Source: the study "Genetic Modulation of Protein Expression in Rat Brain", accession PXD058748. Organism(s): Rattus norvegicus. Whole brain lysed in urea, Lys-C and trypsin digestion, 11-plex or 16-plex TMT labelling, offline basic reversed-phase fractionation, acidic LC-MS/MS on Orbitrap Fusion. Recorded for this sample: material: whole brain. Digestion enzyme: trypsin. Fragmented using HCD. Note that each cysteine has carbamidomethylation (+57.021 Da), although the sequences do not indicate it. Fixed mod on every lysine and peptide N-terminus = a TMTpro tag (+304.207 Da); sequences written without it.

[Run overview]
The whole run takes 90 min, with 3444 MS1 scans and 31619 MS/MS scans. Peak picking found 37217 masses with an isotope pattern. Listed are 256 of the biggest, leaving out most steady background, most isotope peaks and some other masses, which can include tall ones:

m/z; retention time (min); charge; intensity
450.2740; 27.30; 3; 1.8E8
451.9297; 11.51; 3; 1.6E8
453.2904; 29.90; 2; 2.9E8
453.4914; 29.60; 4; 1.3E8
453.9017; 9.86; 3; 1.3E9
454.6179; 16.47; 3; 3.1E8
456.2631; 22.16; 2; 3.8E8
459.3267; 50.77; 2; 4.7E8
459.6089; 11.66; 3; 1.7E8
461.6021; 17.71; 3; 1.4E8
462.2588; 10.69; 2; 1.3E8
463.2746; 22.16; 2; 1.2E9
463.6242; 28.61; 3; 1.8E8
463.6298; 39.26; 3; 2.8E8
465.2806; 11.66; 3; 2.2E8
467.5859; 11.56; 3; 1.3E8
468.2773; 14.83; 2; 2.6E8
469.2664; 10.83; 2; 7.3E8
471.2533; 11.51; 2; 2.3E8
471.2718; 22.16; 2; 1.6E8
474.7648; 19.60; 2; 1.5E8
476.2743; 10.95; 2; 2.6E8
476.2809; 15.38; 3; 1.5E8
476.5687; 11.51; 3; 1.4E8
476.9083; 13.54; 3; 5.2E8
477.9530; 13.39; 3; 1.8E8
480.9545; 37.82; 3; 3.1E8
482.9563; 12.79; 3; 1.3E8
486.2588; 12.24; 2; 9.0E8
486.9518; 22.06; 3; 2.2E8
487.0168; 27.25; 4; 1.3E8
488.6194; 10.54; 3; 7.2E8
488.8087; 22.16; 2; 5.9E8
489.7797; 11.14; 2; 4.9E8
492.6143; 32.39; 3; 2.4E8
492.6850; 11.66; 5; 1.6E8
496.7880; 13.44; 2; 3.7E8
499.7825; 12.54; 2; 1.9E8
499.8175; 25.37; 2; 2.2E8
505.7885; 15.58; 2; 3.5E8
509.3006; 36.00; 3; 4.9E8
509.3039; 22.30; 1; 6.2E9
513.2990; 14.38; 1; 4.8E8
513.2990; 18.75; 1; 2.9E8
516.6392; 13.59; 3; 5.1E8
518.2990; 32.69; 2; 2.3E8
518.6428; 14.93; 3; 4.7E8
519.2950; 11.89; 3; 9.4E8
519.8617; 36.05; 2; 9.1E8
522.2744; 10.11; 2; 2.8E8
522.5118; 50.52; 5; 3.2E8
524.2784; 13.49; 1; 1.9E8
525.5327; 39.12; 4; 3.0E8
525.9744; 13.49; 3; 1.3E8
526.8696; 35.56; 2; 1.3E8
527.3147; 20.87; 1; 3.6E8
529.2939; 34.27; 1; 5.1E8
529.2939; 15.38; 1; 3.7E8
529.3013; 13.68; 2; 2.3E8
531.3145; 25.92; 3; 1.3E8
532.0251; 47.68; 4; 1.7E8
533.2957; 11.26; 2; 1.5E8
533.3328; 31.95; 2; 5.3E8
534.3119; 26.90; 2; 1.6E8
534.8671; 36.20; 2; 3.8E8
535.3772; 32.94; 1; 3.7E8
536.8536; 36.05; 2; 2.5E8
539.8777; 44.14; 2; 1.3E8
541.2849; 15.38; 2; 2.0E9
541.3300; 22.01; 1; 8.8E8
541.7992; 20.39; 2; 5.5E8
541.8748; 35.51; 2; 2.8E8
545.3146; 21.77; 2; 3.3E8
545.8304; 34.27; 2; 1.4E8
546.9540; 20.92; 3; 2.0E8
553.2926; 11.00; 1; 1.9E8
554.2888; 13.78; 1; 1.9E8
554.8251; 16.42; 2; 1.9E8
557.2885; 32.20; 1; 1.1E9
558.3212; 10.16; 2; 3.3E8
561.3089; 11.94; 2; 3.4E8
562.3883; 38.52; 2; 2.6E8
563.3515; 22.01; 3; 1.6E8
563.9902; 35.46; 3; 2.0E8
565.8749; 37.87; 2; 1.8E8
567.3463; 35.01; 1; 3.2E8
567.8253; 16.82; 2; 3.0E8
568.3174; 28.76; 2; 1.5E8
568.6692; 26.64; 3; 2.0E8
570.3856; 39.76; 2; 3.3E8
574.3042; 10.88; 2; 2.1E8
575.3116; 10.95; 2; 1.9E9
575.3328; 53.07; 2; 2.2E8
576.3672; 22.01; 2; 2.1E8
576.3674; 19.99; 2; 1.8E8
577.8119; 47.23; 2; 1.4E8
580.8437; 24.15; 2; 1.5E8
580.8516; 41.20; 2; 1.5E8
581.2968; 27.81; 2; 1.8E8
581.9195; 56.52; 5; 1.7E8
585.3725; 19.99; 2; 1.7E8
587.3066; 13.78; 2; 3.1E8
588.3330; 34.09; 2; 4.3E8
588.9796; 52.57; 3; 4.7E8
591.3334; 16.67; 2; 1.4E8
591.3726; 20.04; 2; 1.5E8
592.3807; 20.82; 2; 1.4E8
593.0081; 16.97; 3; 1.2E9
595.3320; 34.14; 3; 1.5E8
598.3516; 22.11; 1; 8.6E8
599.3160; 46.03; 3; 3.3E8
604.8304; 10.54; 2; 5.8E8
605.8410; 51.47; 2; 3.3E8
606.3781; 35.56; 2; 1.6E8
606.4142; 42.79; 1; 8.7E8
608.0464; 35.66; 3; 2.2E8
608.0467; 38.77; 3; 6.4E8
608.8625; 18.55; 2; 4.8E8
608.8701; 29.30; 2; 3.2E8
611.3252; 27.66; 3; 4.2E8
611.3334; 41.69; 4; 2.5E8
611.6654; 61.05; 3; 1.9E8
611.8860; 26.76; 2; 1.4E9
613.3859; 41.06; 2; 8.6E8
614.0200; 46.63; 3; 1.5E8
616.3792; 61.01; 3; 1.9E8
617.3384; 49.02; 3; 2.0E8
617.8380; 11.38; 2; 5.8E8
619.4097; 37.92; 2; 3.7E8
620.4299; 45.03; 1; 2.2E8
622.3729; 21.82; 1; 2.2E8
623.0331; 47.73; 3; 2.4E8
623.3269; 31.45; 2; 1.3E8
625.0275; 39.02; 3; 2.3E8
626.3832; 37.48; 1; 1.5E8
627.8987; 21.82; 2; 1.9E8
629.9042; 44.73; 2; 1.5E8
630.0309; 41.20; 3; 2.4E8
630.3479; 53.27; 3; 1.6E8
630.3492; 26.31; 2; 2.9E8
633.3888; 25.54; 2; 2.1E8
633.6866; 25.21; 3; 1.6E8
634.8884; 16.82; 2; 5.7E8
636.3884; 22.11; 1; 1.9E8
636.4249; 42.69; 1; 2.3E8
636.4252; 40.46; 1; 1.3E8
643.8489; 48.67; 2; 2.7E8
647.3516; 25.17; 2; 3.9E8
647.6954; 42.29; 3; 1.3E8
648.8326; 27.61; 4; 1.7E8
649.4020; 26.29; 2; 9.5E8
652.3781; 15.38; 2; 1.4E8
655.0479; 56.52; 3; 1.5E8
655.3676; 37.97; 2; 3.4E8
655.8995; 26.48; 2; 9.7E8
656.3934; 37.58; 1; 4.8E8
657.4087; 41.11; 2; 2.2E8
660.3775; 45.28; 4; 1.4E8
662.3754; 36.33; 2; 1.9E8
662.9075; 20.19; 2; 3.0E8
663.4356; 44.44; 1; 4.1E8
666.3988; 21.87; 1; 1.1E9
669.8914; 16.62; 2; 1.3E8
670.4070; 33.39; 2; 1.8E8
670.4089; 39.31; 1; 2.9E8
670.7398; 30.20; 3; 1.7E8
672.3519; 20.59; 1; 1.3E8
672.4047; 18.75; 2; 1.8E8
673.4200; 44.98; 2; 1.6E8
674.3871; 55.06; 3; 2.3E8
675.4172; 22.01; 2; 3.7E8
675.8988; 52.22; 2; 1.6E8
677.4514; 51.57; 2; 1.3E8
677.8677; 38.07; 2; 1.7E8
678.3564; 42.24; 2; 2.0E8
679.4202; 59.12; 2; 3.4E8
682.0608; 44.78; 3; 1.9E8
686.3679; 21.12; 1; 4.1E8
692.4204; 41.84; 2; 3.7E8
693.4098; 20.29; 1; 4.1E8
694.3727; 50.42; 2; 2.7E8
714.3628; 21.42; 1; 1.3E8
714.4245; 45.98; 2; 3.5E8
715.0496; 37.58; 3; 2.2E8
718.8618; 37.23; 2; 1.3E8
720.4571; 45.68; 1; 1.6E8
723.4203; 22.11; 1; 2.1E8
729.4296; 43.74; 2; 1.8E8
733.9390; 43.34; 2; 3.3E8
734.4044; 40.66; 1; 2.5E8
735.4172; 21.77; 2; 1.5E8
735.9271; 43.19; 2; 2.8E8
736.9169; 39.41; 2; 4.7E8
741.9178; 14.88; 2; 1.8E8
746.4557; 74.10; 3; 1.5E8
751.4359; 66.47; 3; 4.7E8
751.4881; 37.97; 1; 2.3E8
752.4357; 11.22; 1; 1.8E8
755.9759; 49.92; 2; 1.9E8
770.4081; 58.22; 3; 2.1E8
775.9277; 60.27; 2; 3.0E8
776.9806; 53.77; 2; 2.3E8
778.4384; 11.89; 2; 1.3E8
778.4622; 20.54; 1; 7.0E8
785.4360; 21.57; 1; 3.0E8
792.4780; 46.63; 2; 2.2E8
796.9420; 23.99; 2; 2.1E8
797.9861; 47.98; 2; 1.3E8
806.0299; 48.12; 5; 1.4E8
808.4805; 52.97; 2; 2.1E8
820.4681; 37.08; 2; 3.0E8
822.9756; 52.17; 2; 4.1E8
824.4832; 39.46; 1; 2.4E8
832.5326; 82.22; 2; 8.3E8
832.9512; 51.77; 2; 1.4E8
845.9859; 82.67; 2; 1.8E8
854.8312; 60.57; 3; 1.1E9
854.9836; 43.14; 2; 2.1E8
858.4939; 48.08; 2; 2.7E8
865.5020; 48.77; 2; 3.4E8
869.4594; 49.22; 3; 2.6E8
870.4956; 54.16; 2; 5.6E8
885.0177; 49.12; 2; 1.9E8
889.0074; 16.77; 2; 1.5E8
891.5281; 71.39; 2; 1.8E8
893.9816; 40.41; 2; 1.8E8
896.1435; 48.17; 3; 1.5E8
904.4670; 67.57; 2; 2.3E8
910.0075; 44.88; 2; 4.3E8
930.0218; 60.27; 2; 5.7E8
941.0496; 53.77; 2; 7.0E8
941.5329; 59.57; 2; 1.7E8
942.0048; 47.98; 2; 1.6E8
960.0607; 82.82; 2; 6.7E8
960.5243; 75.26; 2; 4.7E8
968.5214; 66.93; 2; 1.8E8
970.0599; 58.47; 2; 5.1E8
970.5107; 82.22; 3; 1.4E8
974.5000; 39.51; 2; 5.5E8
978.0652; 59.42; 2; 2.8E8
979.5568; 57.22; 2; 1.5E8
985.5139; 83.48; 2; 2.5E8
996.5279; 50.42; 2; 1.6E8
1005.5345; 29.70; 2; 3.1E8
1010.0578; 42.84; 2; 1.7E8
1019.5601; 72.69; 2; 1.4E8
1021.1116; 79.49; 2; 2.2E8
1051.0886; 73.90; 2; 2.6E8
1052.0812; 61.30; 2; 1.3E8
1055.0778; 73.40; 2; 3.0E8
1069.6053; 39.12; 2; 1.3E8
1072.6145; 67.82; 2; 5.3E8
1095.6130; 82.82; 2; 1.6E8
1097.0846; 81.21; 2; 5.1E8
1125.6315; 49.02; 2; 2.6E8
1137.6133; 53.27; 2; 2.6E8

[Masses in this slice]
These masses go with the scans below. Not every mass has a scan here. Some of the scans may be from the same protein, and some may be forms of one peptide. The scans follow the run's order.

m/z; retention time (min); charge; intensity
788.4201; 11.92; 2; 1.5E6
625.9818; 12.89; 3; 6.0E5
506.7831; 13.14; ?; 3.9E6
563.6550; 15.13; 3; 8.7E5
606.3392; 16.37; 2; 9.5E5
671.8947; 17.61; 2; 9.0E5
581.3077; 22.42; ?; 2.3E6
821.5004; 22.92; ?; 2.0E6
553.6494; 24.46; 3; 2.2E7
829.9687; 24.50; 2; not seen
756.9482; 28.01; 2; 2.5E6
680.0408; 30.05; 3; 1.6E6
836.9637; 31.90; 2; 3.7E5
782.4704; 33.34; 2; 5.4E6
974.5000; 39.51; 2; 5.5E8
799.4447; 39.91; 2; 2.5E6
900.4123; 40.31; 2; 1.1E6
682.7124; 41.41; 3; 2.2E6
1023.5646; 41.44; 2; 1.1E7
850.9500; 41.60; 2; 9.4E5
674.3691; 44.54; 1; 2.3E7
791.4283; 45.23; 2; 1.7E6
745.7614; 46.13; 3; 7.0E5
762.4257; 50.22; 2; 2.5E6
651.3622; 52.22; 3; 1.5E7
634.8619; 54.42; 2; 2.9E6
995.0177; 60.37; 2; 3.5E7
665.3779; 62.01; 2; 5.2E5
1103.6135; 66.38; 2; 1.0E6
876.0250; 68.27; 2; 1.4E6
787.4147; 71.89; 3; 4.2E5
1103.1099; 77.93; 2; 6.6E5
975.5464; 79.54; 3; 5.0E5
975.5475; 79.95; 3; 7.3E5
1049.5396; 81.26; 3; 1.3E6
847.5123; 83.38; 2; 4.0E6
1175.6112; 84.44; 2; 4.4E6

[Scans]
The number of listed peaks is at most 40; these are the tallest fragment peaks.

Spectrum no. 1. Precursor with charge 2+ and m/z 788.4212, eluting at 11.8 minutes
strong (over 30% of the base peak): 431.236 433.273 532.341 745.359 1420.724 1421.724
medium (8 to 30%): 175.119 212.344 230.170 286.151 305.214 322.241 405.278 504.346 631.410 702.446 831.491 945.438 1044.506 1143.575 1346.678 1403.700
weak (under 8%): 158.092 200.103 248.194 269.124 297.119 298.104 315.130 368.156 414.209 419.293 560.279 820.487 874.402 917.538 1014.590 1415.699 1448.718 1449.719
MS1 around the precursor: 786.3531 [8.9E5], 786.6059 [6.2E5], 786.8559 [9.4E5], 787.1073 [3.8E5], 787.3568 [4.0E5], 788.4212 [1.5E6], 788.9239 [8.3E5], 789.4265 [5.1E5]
Sequence: QVVAEGQEGAQR - very strong
Protein: Periaxin (Prx, Q63425)
Annotated peaks:
433.27,b1
431.24,y4
745.36,y7
532.34,b2
175.12,y1
631.41,b3
1044.51,y10
945.44,y9
1143.58,y11
305.21,whole tag
405.28,a1
702.45,b4
831.49,b5
286.15,y2-NH3
504.35,a2
874.40,y8
158.09,y1-NH3
560.28,y5
414.21,y4-NH3
297.12,internal-EGQ-H2O
200.10,internal-AQ
315.13,internal-EGQ

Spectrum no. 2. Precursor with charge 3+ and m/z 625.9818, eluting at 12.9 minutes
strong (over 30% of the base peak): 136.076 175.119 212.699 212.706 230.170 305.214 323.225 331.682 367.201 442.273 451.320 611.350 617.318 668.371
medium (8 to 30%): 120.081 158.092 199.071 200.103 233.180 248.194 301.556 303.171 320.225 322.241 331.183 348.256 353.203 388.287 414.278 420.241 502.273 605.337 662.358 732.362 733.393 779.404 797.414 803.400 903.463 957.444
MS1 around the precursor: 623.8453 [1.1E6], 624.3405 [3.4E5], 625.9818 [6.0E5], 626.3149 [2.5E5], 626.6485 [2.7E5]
Sequence: HYGAVSCEGCK - very strong
Protein: Nuclear receptor subfamily 2 group C member 2 (Nr2c2, P55094)
Annotated peaks:
442.27,b1
331.68,b3(2+)
451.32,y1
136.08,imm(Y)
305.21,whole tag
668.37,y3
611.35,y2
367.20,b4(2+)
414.28,a1
733.39,b4
662.36,b3
797.41,y4
303.17,b2(2+)
605.34,b2
779.40,y4-H2O
957.44,y5

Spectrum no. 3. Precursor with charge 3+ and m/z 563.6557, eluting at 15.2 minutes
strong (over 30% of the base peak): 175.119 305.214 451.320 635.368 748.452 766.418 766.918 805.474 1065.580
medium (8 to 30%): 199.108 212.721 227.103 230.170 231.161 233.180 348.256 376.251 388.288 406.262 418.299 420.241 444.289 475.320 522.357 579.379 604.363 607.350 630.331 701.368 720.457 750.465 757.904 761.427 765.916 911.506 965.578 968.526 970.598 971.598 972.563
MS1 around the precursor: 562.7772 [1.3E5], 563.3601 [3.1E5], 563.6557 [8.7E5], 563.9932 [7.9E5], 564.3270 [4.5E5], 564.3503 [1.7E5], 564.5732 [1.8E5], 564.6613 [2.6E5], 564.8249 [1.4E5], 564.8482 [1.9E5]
Sequence: RYPGPLAQQAQR - very strong
Protein: ELAV-like protein 2 (Elavl2, Q8CH84)
Annotated peaks:
175.12,y1
1065.58,y10
305.21,whole tag
701.37,y6
761.43,b4-NH3
231.16,b1(2+)
607.35,b2-NH3
968.53,y9
630.33,y5
911.51,y8

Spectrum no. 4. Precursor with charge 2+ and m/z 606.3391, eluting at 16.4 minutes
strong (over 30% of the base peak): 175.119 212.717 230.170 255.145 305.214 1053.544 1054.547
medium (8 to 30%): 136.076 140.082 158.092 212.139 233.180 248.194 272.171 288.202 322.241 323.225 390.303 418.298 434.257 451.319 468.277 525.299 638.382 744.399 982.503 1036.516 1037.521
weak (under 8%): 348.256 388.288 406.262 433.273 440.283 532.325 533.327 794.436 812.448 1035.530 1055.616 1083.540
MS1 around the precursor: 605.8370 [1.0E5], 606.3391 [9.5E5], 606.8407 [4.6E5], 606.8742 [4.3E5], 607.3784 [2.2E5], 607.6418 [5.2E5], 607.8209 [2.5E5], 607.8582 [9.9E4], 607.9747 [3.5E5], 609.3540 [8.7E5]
Sequence: YGLSSQPR - very strong
Protein: Elongator complex protein 3 (Elp3, D4ACM1)
Annotated peaks:
175.12,y1
255.15,y2-NH3
305.21,whole tag
272.17,y2
158.09,y1-NH3
136.08,imm(Y)
525.30,b2
638.38,b3
744.40,y7
468.28,b1
440.28,a1
794.44,b5-H2O
812.45,b5

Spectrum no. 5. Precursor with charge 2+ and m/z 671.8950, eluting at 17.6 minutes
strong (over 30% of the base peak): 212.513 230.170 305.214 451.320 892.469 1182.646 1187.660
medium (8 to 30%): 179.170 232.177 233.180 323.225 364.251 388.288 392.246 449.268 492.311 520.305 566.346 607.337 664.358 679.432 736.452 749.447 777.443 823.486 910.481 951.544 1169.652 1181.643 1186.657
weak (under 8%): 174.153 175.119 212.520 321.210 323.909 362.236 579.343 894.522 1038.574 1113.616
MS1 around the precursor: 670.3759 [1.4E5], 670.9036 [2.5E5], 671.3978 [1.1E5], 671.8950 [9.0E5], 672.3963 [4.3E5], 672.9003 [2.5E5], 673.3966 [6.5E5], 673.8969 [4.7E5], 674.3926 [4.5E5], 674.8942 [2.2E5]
Sequence: SGASGLDK - very strong
Protein: Claudin (Cldn9, Q5PPJ3)
Annotated peaks:
451.32,y1
305.21,whole tag
892.47,b7
566.35,y2
520.31,b3
392.25,b1
664.36,b5
449.27,b2
736.45,y4
777.44,b6
607.34,b4
823.49,y5
364.25,a1
749.45,a6
492.31,a3
951.54,y7
679.43,y3
579.34,a4
894.52,y6

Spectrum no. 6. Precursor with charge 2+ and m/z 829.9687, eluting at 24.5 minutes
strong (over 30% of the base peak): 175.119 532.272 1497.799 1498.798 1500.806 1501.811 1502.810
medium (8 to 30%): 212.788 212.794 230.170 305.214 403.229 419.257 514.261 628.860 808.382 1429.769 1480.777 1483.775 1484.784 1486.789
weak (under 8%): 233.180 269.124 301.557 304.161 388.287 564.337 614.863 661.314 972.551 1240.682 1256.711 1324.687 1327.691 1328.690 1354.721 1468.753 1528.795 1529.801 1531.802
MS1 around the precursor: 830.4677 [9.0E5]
Sequence: NKFEEVER - very strong
Protein: Glucosidase 2 subunit beta (Prkcsh, F7EM53)
Annotated peaks:
175.12,y1
532.27,y4
403.23,y3
419.26,b1
305.21,whole tag
514.26,y4-H2O
628.86,b5(2+)
808.38,y6
1256.71,b5
304.16,y2
661.31,y5
1240.68,y7
564.34,b4(2+)

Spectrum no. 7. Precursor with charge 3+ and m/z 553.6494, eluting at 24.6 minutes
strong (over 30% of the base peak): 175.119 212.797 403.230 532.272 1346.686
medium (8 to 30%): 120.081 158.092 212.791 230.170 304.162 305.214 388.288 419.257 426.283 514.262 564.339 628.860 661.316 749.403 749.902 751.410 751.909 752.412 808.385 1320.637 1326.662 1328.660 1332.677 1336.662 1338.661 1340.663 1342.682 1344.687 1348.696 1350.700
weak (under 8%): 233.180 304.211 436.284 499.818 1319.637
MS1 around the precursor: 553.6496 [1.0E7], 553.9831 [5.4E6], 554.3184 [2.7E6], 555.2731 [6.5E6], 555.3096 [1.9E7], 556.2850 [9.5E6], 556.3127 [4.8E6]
Same neutral mass as scan 6, at another charge and at about the same time. Recurring here: scan 6's b4(2+), b5(2+), y1, y2, y3, y4, y5 and y6.
Sequence: NKFEEVER - very strong
Protein: Glucosidase 2 subunit beta (Prkcsh, F7EM53)
Annotated peaks:
175.12,y1
403.23,y3
532.27,y4
426.28,b2(2+)
564.34,b4(2+)
628.86,b5(2+)
158.09,y1-NH3
419.26,b1
305.21,whole tag
120.08,imm(F)
304.16,y2
514.26,y4-H2O
661.32,y5
808.39,y6
499.82,b3(2+)

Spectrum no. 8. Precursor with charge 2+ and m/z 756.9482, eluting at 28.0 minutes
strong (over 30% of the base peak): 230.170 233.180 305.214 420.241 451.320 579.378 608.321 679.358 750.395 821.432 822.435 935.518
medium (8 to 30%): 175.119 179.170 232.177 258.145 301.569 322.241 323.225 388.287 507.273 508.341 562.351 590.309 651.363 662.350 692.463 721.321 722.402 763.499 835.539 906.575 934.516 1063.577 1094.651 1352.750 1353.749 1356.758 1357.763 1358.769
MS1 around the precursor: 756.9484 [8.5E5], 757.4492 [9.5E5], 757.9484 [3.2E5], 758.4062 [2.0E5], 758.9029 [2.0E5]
Sequence: DSTAAALQK - very strong
Protein: Coiled-coil domain-containing protein 141 (Ccdc141, D3ZEY0)
Annotated peaks:
451.32,y1
420.24,b1
750.40,b5
821.43,b6
305.21,whole tag
679.36,b4
579.38,y2
608.32,b3
692.46,y3
763.50,y4
934.52,b7
562.35,y2-NH3
507.27,b2
651.36,a4
590.31,b3-H2O
722.40,a5

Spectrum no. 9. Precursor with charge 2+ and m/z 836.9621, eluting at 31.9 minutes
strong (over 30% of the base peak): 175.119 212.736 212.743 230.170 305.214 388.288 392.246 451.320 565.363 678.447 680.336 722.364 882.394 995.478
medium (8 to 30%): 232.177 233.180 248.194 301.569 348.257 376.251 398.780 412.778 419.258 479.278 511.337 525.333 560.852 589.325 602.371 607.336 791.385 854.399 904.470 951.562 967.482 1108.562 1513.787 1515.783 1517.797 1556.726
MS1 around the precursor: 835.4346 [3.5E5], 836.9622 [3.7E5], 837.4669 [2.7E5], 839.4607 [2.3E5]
Sequence: SSQDCIINK - very strong
Protein: Nuclear receptor subfamily 2 group C member 2 (Nr2c2, P55094)
Annotated peaks:
722.36,b4
305.21,whole tag
565.36,y2
451.32,y1
882.39,b5
995.48,b6
678.45,y3
392.25,b1
1108.56,b7
967.48,a6
479.28,b2
951.56,y5
589.33,b3-H2O
854.40,a5
607.34,b3

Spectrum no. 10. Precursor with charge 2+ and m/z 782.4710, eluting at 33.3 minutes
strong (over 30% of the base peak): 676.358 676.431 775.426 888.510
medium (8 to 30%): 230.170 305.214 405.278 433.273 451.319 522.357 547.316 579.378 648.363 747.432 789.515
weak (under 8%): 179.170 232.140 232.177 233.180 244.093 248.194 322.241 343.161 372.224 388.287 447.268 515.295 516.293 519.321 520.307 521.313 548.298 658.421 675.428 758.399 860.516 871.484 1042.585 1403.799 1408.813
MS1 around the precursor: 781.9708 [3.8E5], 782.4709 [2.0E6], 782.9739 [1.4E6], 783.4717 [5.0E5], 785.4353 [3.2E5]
Sequence: QNEVLPGAK - very strong
Protein: Autophagy related 2B (Atg2b, F1MAF8)
Annotated peaks:
676.43,y4
676.36,b3
775.43,b4
888.51,b5
433.27,b1
451.32,y1
747.43,a4
547.32,b2
789.52,y5
648.36,a3
305.21,whole tag
579.38,y3
522.36,y2
405.28,a1
860.52,a5
343.16,internal-NEV
871.48,b5-NH3
758.40,b4-NH3
519.32,a2
244.09,internal-NE
1042.59,b7
658.42,y4-H2O

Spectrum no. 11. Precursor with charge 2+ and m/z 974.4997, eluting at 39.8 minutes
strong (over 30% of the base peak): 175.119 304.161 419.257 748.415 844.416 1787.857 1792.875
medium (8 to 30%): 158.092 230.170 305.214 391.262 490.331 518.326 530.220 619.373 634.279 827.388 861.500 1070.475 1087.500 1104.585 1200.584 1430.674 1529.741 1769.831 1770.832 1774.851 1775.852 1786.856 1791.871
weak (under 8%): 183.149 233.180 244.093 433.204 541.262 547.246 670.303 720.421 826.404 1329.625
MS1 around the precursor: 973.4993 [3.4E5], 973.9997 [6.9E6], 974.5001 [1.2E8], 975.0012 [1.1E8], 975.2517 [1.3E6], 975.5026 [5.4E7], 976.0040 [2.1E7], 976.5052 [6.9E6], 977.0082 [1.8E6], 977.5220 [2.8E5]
Sequence: NVTELNEPLSNEER - very strong
Protein: 14-3-3 protein gamma (Ywhag, P61983)
Annotated peaks:
844.42,y7
419.26,b1
748.42,b4
304.16,y2
175.12,y1
1200.58,y10
518.33,b2
490.33,a2
861.50,b5
619.37,b3
1104.59,b7
1430.67,y12
1087.50,y9
634.28,y5
827.39,y7-NH3
391.26,a1
1529.74,y13
158.09,y1-NH3
530.22,y4-NH3
1070.48,y9-NH3
305.21,whole tag
547.25,y4
433.20,y3
244.09,internal-NE
1329.63,y11
541.26,internal-PLSNE
826.40,y7-H2O
720.42,a4
670.30,internal-PLSNEE

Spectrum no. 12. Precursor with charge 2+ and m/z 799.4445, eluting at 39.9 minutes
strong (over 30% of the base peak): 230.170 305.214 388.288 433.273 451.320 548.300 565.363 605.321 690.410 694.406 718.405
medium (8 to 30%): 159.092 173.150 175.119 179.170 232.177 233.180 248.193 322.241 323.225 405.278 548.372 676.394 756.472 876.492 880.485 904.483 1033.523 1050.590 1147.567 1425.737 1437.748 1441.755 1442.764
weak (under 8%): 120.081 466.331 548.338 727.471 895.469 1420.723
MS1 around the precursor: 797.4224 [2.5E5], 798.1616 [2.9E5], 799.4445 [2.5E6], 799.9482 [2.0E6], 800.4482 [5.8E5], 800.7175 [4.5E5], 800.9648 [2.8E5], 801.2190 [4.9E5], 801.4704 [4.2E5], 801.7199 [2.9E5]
Sequence: QDGLWENK - very strong
Protein: Golgin A3 (Golga3, D3ZLD5)
Annotated peaks:
548.30,b2
451.32,y1
718.41,b4
565.36,y2
305.21,whole tag
690.41,a4
605.32,b3
433.27,b1
694.41,y3
904.48,b5
880.49,y4
1050.59,y6
405.28,a1
1033.52,b6
876.49,a5
159.09,imm(W)
1147.57,b7
676.39,y3-H2O
548.34,y2-NH3

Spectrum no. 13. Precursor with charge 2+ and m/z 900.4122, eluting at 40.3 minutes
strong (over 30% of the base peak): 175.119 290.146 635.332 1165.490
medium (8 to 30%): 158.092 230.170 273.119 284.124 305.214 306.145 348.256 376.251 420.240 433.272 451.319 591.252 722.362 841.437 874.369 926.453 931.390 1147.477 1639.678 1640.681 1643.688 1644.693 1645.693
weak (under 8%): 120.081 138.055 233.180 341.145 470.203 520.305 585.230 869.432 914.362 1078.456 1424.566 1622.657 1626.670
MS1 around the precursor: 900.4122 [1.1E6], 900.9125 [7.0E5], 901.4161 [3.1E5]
Sequence: AGSDSFGPGEWDDR - very strong
Protein: Transmembrane BAX inhibitor motif containing 1 (Tmbim1, A0A0G2K356)
Annotated peaks:
290.15,y2
175.12,y1
1165.49,y10
635.33,b4
376.25,b1
591.25,y4
305.21,whole tag
348.26,a1
926.45,b7
931.39,y8
722.36,b5
273.12,y2-NH3
158.09,y1-NH3
284.12,internal-PGE
874.37,y7
841.44,a6
433.27,b2
1147.48,y10-H2O
341.15,internal-GPGE
1424.57,y13
470.20,internal-PGEW
585.23,internal-PGEWD
120.08,imm(F)
869.43,b6
1078.46,y9
914.36,y8-NH3
520.31,b3

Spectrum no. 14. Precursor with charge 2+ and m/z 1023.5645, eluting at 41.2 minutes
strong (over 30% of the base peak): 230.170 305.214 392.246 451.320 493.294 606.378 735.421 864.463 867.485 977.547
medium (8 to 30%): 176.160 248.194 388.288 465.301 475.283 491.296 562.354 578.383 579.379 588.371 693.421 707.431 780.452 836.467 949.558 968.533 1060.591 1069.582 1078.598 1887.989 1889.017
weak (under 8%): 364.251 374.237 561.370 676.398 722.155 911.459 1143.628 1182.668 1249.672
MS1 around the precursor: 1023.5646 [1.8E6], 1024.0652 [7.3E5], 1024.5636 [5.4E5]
Sequence: STIEEITTSSNQK - very strong
Protein: a variant or close relative of Alpha-internexin (Ina, P23565)
Annotated peaks:
864.46,b5
451.32,y1
735.42,b4
392.25,b1
493.29,b2
305.21,whole tag
977.55,b6
606.38,b3
867.49,y5
1069.58,y7
968.53,y6
693.42,y3
780.45,y4
579.38,y2
578.38,a3
836.47,a5
475.28,b2-H2O
1078.60,b7
562.35,y2-NH3
465.30,a2
707.43,a4
949.56,a6
588.37,b3-H2O
1060.59,b7-H2O
561.37,y2-H2O
364.25,a1
1182.67,y8
676.40,y3-NH3

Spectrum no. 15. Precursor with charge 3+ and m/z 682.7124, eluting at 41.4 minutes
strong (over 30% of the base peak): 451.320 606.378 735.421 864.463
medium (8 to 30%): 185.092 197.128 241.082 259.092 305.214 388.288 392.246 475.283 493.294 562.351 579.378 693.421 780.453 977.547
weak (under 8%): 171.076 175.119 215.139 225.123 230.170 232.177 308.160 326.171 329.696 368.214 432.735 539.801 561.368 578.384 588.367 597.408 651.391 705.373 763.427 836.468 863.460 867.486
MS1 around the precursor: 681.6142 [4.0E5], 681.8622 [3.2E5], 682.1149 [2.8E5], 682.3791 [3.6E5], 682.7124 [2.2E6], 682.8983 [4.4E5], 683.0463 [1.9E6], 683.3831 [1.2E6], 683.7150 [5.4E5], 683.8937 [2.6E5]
Same neutral mass as scan 14, at another charge and at about the same time. Shared peaks include that scan's b4, b5, b6, y1, y2, y3, y4 and y5.
Sequence: STIEEITTSSNQK - very strong
Protein: a variant or close relative of Alpha-internexin (Ina, P23565)
Annotated peaks:
864.46,b5
735.42,b4
451.32,y1
606.38,b3
493.29,b2
259.09,internal-EE
579.38,y2
305.21,whole tag
562.35,y2-NH3
693.42,y3
977.55,b6
780.45,y4
241.08,internal-EE-H2O
475.28,b2-H2O
392.25,b1
197.13,internal-TI-H2O
867.49,y5
578.38,a3
215.14,internal-TI
836.47,a5
588.37,b3-H2O
763.43,y4-NH3
561.37,y2-H2O

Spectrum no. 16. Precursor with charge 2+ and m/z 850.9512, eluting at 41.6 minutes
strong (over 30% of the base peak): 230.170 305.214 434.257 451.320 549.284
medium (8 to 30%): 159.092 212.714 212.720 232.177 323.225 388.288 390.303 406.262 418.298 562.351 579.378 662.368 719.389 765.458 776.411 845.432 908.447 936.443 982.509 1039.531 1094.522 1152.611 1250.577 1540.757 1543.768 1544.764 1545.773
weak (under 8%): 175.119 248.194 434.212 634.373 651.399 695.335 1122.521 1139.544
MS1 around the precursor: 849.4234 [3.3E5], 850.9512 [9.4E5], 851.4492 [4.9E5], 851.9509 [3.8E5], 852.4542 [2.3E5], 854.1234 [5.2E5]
Sequence: EDLGGCWQK - very strong
Protein: FOS like 1, AP-1 transcription factor subunit (Ccdc85b, A0A8I6A834)
Annotated peaks:
549.28,b2
451.32,y1
305.21,whole tag
434.26,b1
579.38,y2
936.44,b6
908.45,a6
719.39,b4
765.46,y3
662.37,b3
1039.53,y6
776.41,b5
406.26,a1
562.35,y2-NH3
1152.61,y7
982.51,y5
159.09,imm(W)
1094.52,a7
1250.58,b8
1122.52,b7
634.37,a3

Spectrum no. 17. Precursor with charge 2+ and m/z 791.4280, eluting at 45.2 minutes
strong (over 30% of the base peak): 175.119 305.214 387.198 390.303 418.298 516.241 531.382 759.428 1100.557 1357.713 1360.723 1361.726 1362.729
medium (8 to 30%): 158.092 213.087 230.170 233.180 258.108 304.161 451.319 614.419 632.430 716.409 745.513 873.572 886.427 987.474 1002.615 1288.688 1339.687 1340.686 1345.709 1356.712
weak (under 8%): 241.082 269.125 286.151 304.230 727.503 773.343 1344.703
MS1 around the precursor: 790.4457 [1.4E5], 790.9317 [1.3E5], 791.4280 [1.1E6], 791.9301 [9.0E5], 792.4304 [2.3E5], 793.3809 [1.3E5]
Sequence: IITLQEEM[Oxidation]ER - very strong
Protein: Protein RUFY3 (Rufy3, Q5FVJ0)
Annotated peaks:
418.30,b1
390.30,a1
175.12,y1
759.43,parent-CH4SO(2+)
305.21,whole tag
1100.56,y9-CH4SO
531.38,b2
516.24,y4-CH4SO
387.20,y3-CH4SO
632.43,b3
987.47,y8-CH4SO
873.57,b5
745.51,b4
614.42,b3-H2O
304.16,y2
1002.62,b6
158.09,y1-NH3
886.43,y7-CH4SO
727.50,b4-H2O
773.34,y6-CH4SO
286.15,y2-H2O

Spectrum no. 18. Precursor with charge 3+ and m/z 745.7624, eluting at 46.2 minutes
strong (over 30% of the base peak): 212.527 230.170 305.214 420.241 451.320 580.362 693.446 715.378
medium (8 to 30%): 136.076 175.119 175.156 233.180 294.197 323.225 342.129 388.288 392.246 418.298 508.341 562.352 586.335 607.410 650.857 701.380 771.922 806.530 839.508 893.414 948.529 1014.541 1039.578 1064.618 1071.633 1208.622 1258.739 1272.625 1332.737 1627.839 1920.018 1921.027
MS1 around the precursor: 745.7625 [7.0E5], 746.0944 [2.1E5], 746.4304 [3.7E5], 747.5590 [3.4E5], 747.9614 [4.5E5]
Sequence: SKMTDEEILEK - very strong
Protein: Serine/threonine-protein kinase PAK 3 (Pak3, Q62829)
Annotated peaks:
451.32,y1
305.21,whole tag
715.38,b7(2+)
580.36,y2
693.45,y3
586.34,b5(2+)
392.25,b1
562.35,y2-H2O
806.53,y4
650.86,b6(2+)
771.92,b8(2+)
1064.62,y6

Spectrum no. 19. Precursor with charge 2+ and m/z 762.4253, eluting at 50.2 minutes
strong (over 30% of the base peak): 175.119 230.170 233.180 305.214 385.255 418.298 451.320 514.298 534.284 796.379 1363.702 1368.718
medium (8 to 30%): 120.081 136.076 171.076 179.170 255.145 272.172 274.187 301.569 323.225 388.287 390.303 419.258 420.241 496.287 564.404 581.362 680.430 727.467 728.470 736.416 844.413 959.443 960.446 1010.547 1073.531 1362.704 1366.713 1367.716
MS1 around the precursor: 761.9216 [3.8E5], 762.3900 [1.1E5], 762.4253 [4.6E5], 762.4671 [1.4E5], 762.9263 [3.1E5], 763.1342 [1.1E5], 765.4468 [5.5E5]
Sequence: LYVGGTDELPR - very strong
Protein: ubiquitinyl hydrolase 1 (Usp35, F1M8S4)
Annotated peaks:
514.30,y4
305.21,whole tag
418.30,b1
385.26,y3
175.12,y1
255.15,y2-NH3
390.30,a1
272.17,y2
581.36,b2
136.08,imm(Y)
680.43,b3
844.41,y8
496.29,y4-H2O
1010.55,b7

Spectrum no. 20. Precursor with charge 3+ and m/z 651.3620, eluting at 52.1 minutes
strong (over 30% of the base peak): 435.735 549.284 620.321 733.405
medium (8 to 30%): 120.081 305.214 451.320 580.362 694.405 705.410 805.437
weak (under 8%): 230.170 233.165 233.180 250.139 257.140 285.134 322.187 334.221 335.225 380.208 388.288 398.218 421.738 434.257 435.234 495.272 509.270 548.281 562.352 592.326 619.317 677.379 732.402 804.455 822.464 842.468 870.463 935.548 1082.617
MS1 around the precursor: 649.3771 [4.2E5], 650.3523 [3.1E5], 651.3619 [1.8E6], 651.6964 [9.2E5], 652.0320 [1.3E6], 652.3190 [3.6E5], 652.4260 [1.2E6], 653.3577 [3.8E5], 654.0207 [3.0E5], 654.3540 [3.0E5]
Sequence: EDAIHFLQNEK - very strong
Protein: Golgin A3 (Golga3, D3ZLD5)
Annotated peaks:
733.41,b4
620.32,b3
435.74,b5(2+)
549.28,b2
451.32,y1
694.41,y3
705.41,a4
580.36,y2
805.44,y4-NH3
305.21,whole tag
120.08,imm(F)
285.13,internal-HF
509.27,b6(2+)
870.46,b5
434.26,b1
935.55,y5
257.14,internal-HF-CO
822.46,y4
562.35,y2-H2O
592.33,a3
804.46,y4-H2O
1082.62,y6
398.22,internal-IHF
322.19,internal-AIH
842.47,a5
677.38,y3-NH3

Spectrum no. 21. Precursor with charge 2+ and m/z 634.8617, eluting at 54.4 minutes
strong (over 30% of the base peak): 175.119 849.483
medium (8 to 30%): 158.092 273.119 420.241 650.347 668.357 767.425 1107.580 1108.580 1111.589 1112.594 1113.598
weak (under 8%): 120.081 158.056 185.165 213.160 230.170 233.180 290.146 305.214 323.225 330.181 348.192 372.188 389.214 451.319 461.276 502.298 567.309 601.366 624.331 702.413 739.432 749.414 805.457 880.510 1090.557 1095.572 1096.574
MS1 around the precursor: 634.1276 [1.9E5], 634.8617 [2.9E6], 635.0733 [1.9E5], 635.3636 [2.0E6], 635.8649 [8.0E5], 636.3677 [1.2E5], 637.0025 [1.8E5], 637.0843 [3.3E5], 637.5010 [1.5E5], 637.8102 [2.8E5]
Sequence: DFTVLVDR - very strong
Protein: Peroxisomal ATPase PEX1 (Pex1, D3ZZB2)
Annotated peaks:
175.12,y1
849.48,y7
668.36,b3
767.43,b4
420.24,b1
158.09,y1-NH3
650.35,b3-H2O
273.12,y2-NH3
880.51,b5
330.18,internal-FTV-H2O
120.08,imm(F)
502.30,y4
567.31,b2
305.21,whole tag
389.21,y3
290.15,y2
372.19,y3-NH3
702.41,y6
749.41,b4-H2O
601.37,y5
213.16,internal-VL
185.17,internal-VL-CO
461.28,internal-FTVL
348.19,internal-FTV
739.43,a4

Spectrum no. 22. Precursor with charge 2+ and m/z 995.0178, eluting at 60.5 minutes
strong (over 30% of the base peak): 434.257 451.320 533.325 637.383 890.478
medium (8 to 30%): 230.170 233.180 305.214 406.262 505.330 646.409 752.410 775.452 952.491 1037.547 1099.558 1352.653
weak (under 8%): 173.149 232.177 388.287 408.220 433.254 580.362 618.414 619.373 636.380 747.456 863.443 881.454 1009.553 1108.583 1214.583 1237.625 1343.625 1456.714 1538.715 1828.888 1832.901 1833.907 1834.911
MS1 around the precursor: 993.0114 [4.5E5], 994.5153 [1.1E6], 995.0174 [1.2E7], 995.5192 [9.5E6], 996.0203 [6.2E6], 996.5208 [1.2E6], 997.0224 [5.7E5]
Sequence: EVLEDFAEDGEK - very strong
Protein: Dynamin-like GTPase OPA1, mitochondrial (Opa1, Q2TA68)
Annotated peaks:
434.26,b1
533.33,b2
637.38,y3
890.48,b5
451.32,y1
646.41,b3
406.26,a1
305.21,whole tag
775.45,b4
752.41,y4
1037.55,b6
505.33,a2
1352.65,b9
1099.56,y7
952.49,y6
881.45,y5
1108.58,b7
1237.63,b8
1214.58,y8
618.41,a3
1009.55,a6
580.36,y2
1456.71,y10
863.44,y5-H2O
747.46,a4
1343.63,y9
1538.72,b11
619.37,y3-H2O

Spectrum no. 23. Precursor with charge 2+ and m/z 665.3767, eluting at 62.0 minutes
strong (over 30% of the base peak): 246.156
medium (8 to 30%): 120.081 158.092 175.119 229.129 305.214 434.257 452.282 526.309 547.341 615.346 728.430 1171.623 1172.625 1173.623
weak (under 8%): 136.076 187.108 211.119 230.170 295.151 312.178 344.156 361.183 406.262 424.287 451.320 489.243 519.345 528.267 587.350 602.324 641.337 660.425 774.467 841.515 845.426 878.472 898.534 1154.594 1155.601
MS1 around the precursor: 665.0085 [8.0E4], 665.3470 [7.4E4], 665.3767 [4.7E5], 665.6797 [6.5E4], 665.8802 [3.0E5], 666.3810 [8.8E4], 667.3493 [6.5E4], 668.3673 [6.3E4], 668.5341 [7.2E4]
Sequence: FYLLGADAR - very strong
Protein: Sarcosine dehydrogenase, mitochondrial (Sardh, Q64380)
Annotated peaks:
246.16,y2
175.12,y1
615.35,b2
728.43,b3
452.28,b1
158.09,y1-NH3
229.13,y2-NH3
305.21,whole tag
120.08,imm(F)
424.29,a1
136.08,imm(Y)
841.52,b4
587.35,a2
489.24,y5
878.47,y8
344.16,y3-NH3
602.32,y6
361.18,y3
898.53,b5

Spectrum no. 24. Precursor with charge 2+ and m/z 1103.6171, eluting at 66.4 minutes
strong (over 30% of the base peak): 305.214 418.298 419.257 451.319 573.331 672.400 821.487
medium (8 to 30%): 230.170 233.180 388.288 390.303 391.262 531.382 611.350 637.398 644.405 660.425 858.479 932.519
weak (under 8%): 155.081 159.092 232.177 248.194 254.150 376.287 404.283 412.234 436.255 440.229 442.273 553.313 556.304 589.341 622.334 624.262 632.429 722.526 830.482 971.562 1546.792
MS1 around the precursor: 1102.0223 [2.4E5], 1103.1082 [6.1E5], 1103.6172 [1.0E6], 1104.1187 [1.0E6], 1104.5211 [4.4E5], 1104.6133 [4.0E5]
Sequence: NPGVWLNTAQPLCK - very strong
Protein: Methyl-CpG binding domain protein 3 (Mbd3, F7EY92)
Annotated peaks:
419.26,b1
821.49,y4
451.32,y1
305.21,whole tag
672.40,b4
573.33,b3
611.35,y2
644.41,a4
391.26,a1
858.48,b5
932.52,y5-NH3
254.15,internal-PGV
155.08,internal-PG
971.56,b6
440.23,internal-PGVW
159.09,imm(W)
553.31,internal-PGVWL
556.30,b3-NH3
830.48,a5

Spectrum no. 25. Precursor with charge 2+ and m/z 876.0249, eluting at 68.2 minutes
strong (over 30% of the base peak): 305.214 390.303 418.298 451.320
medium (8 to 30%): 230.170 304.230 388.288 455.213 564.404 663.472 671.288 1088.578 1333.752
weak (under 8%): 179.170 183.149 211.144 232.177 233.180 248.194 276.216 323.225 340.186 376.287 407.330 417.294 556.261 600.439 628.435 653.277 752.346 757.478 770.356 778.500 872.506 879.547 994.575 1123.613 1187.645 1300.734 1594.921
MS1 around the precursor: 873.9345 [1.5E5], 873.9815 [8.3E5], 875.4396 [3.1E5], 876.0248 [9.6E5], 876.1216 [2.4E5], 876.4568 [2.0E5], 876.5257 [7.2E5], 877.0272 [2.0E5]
Sequence: LPLEDTDVIK - very strong
Protein: Rho guanine nucleotide exchange factor 17 (Arhgef17, A0A0G2JXT9)
Annotated peaks:
418.30,b1
390.30,a1
451.32,y1
305.21,whole tag
564.40,y2
663.47,y3
671.29,internal-PLEDTD
1333.75,y9
1088.58,b7
455.21,internal-PLED
879.55,y5
183.15,internal-PL-CO
340.19,internal-PLE
211.14,internal-PL
628.44,b3
872.51,b5
1187.65,b8
778.50,y4
994.58,y6
757.48,b4
1123.61,y7
556.26,internal-PLEDT
1300.73,b9
600.44,a3

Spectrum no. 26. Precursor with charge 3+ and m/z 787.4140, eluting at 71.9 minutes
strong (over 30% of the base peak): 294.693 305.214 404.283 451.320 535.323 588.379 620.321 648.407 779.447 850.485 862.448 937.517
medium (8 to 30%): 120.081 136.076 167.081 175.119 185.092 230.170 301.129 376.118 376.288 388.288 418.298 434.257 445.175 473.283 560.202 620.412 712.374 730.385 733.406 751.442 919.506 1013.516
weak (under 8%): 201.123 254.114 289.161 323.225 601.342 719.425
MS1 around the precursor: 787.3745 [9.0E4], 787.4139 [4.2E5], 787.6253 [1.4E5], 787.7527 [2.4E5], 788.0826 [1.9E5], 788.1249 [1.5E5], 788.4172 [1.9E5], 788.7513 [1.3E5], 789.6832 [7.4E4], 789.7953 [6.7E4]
Sequence: VMLMASPSMEDLYHK - very strong
Protein: Cell division cycle and apoptosis regulator protein 1 (Ccar1, D4A2P1)
Annotated peaks:
451.32,y1
648.41,b3
404.28,b1
620.32,y7(2+)
588.38,y2
779.45,b4
535.32,b2
305.21,whole tag
294.69,y2(2+)
937.52,b6
850.49,b5
751.44,y3
560.20,internal-PSMED
376.29,a1
136.08,imm(Y)
185.09,internal-SP
919.51,b6-H2O
167.08,internal-SP-H2O
620.41,a3
445.18,internal-PSME
376.12,internal-MED
301.13,internal-YH

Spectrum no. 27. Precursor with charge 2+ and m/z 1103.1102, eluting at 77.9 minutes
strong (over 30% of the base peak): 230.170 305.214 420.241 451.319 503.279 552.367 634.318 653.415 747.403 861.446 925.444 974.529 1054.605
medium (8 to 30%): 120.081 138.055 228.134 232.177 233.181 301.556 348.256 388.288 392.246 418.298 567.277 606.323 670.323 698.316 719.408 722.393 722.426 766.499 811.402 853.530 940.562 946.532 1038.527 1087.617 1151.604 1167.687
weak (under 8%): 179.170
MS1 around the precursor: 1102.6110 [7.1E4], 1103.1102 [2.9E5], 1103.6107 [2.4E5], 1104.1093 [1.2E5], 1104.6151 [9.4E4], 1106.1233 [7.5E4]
Sequence: DM[Oxidation]MLNIINSSITTK - strong
Protein: T-complex protein 1 subunit gamma (Cct3, Q6P502)
Annotated peaks:
420.24,b1
861.45,b5-CH4SO
451.32,y1
653.42,y3
552.37,y2
974.53,b6-CH4SO
747.40,b4-CH4SO
925.44,b5
1054.61,y7
634.32,b3-CH4SO
503.28,b2-CH4SO
305.21,whole tag
698.32,b3
1087.62,b7-CH4SO
853.53,y5
567.28,b2
940.56,y6
1167.69,y8
766.50,y4
392.25,a1
670.32,a3
1038.53,b6
811.40,b4
228.13,internal-LN
1151.60,b7

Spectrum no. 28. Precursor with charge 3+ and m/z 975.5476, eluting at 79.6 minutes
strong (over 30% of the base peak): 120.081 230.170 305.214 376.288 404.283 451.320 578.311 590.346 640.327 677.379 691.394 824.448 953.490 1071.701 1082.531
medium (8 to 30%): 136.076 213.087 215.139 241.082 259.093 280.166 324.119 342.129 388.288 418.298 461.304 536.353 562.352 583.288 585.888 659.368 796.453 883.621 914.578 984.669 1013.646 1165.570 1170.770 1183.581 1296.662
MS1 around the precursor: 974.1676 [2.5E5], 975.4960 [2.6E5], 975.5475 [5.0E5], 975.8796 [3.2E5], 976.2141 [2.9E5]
Sequence: VGESFEETLEETVVSTKK - very strong
Protein: Alpha-internexin (Ina, P23565)
Annotated peaks:
451.32,y1
404.28,b1
305.21,whole tag
824.45,b5
120.08,imm(F)
590.35,b3
1071.70,y4
677.38,b4
953.49,b6
376.29,a1
1082.53,b7
1170.77,y5
1165.57,b8-H2O
1183.58,b8
461.30,b2
883.62,y2
984.67,y3
659.37,b4-H2O
241.08,internal-EE-H2O
259.09,internal-EE
536.35,y4(2+)
585.89,y5(2+)
796.45,a5
562.35,a3
1296.66,b9
215.14,internal-TL

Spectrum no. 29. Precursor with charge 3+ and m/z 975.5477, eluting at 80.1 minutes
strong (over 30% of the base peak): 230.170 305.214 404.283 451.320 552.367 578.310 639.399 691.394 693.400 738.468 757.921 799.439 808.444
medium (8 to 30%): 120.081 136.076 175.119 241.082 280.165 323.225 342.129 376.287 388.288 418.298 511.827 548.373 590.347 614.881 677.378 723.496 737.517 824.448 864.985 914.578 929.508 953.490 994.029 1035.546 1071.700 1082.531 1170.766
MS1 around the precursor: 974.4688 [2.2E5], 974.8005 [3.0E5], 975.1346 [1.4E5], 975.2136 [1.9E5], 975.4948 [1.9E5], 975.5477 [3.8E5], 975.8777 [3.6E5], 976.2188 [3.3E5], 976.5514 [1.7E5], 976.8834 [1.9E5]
The same precursor as scan 28. The peaks in common include that scan's b3, b4, b5, b6, b7, y1, y4 and y5.
Sequence: VGESFEETLEETVVSTKK - very strong
Protein: Alpha-internexin (Ina, P23565)
Annotated peaks:
451.32,y1
305.21,whole tag
404.28,b1
1071.70,y4
120.08,imm(F)
590.35,b3
677.38,b4
953.49,b6
824.45,b5
376.29,a1
1082.53,b7
1170.77,y5

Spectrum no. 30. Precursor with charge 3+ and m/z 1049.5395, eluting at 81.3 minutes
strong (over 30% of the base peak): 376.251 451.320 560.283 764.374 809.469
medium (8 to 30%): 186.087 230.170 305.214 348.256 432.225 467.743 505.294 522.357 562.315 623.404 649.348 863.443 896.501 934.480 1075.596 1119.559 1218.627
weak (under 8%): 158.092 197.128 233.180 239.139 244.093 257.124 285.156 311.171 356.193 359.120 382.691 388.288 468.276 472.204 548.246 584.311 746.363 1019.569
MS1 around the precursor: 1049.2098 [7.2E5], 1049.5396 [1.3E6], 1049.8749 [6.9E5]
Sequence: AETSDVANAVLDGADCIMLSGETAK - strong
Protein: Pyruvate kinase PKLR (Pklr, P12928)
Annotated peaks:
451.32,y1
809.47,y5
376.25,b1
522.36,y2
505.29,b2
623.40,y3
305.21,whole tag
896.50,y6
348.26,a1
257.12,internal-ANA
285.16,internal-VAN
244.09,internal-DGA
359.12,internal-DGAD
356.19,internal-VANA

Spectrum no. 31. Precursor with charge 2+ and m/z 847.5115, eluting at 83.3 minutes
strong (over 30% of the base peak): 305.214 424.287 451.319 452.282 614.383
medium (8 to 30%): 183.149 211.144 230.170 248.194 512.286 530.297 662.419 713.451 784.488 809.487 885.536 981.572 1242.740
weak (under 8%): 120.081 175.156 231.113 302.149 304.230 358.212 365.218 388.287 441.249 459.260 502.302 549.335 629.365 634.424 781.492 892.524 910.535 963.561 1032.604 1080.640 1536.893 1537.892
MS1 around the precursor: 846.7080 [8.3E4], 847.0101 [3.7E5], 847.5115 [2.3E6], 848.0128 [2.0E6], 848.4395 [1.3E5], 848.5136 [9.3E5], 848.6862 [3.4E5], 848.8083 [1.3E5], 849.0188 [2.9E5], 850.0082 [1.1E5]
Sequence: FPLFTAVYK - very strong
Protein: Glycerol-3-phosphate dehydrogenase [NAD(+)], cytoplasmic (Gpd1, O35077)
Annotated peaks:
452.28,b1
424.29,a1
614.38,y2
305.21,whole tag
451.32,y1
662.42,b3
713.45,y3
211.14,internal-PL
183.15,internal-PL-CO
530.30,internal-PLFTA
784.49,y4
1242.74,y8
809.49,b4
885.54,y5
981.57,b6
358.21,internal-PLF
634.42,a3
629.37,internal-PLFTAV
120.08,imm(F)
910.54,b5
1080.64,b7
781.49,a4
1032.60,y6
549.34,b2
459.26,internal-PLFT
963.56,b6-H2O
892.52,b5-H2O

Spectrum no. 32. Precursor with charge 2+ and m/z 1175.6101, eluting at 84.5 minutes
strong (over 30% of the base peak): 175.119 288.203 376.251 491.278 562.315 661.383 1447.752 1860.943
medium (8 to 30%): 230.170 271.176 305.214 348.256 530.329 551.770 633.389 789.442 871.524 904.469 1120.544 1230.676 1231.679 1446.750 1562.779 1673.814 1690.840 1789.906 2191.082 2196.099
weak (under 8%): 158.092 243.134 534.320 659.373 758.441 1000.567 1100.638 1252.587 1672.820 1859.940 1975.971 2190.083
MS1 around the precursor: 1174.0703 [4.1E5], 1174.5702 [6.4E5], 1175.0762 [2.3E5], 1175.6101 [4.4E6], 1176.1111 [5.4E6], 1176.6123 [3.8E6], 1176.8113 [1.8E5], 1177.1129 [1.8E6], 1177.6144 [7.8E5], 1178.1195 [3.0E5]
Sequence: ADAVQDSEMVELVELEIR - very strong
Protein: Elongation factor Tu, mitochondrial (Tufm, P85834)
Annotated peaks:
491.28,b2
562.32,b3
288.20,y2
661.38,b4
175.12,y1
376.25,b1
530.33,y4
1446.75,y12
904.47,b6
871.52,y7
348.26,a1
305.21,whole tag
1231.68,y10 isotope
633.39,a4
789.44,b5
1120.54,b8
1230.68,y10
1673.81,y14-NH3 isotope
271.18,y2-NH3
659.37,y5
243.13,internal-EL
158.09,y1-NH3
1859.94,y16
534.32,a3
758.44,y6
1000.57,y8
1672.82,y14-NH3

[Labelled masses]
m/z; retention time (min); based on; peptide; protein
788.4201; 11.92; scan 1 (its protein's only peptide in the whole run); QVVAEGQEGAQR; Prx (rests on one peptide)
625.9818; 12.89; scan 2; HYGAVSCEGCK; Nr2c2
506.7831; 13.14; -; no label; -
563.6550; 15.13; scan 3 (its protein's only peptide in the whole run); RYPGPLAQQAQR; Elavl2 (rests on one peptide)
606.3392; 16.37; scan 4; YGLSSQPR; Elp3
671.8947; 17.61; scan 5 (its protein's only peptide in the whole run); SGASGLDK; Cldn9 (rests on one peptide)
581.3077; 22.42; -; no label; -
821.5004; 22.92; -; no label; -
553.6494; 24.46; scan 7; NKFEEVER; Prkcsh
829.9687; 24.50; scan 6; NKFEEVER; Prkcsh
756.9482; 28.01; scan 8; DSTAAALQK; Ccdc141
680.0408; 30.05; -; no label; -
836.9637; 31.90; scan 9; SSQDCIINK; Nr2c2
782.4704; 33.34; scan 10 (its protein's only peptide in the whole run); QNEVLPGAK; Atg2b (rests on one peptide)
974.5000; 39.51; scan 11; NVTELNEPLSNEER; Ywhag
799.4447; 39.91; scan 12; QDGLWENK; Golga3
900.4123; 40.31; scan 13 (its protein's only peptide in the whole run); AGSDSFGPGEWDDR; Tmbim1 (rests on one peptide)
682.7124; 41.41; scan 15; STIEEITTSSNQK; a variant or close relative of Ina
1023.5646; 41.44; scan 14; STIEEITTSSNQK; a variant or close relative of Ina
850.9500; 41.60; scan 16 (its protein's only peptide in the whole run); EDLGGCWQK; Ccdc85b (rests on one peptide)
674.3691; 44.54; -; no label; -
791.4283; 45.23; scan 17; IITLQEEM[Oxidation]ER; Rufy3
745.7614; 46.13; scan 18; SKMTDEEILEK; Pak3
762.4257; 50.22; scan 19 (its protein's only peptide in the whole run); LYVGGTDELPR; Usp35 (rests on one peptide)
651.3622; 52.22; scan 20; EDAIHFLQNEK; Golga3
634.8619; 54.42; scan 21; DFTVLVDR; Pex1
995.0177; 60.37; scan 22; EVLEDFAEDGEK; Opa1
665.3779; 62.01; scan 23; FYLLGADAR; Sardh
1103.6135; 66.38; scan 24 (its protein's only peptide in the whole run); NPGVWLNTAQPLCK; Mbd3 (rests on one peptide)
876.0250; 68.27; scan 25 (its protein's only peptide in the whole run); LPLEDTDVIK; Arhgef17 (rests on one peptide)
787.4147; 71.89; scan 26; VMLMASPSMEDLYHK; Ccar1
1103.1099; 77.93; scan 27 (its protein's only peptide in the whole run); DM[Oxidation]MLNIINSSITTK; Cct3 (rests on one peptide)
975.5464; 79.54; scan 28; VGESFEETLEETVVSTKK; Ina
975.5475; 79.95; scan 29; VGESFEETLEETVVSTKK; Ina
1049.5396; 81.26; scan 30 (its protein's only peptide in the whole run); AETSDVANAVLDGADCIMLSGETAK; Pklr (rests on one peptide)
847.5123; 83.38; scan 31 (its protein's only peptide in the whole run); FPLFTAVYK; Gpd1 (rests on one peptide)
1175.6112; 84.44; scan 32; ADAVQDSEMVELVELEIR; Tufm

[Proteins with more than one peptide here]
- Scans 2 and 9: 2 peptides of Nuclear receptor subfamily 2 group C member 2 (Nr2c2, P55094). These scans cover residues 128-138 and 155-163 of its 596 residues.
- Scans 12 and 20: 2 peptides of Golgin A3 (Golga3, D3ZLD5). These scans cover residues 8-15 and 761-771 of its 1487 residues.
- Scans 14, 15, 28 and 29: 2 peptides of Alpha-internexin (Ina, P23565) or of its close relatives.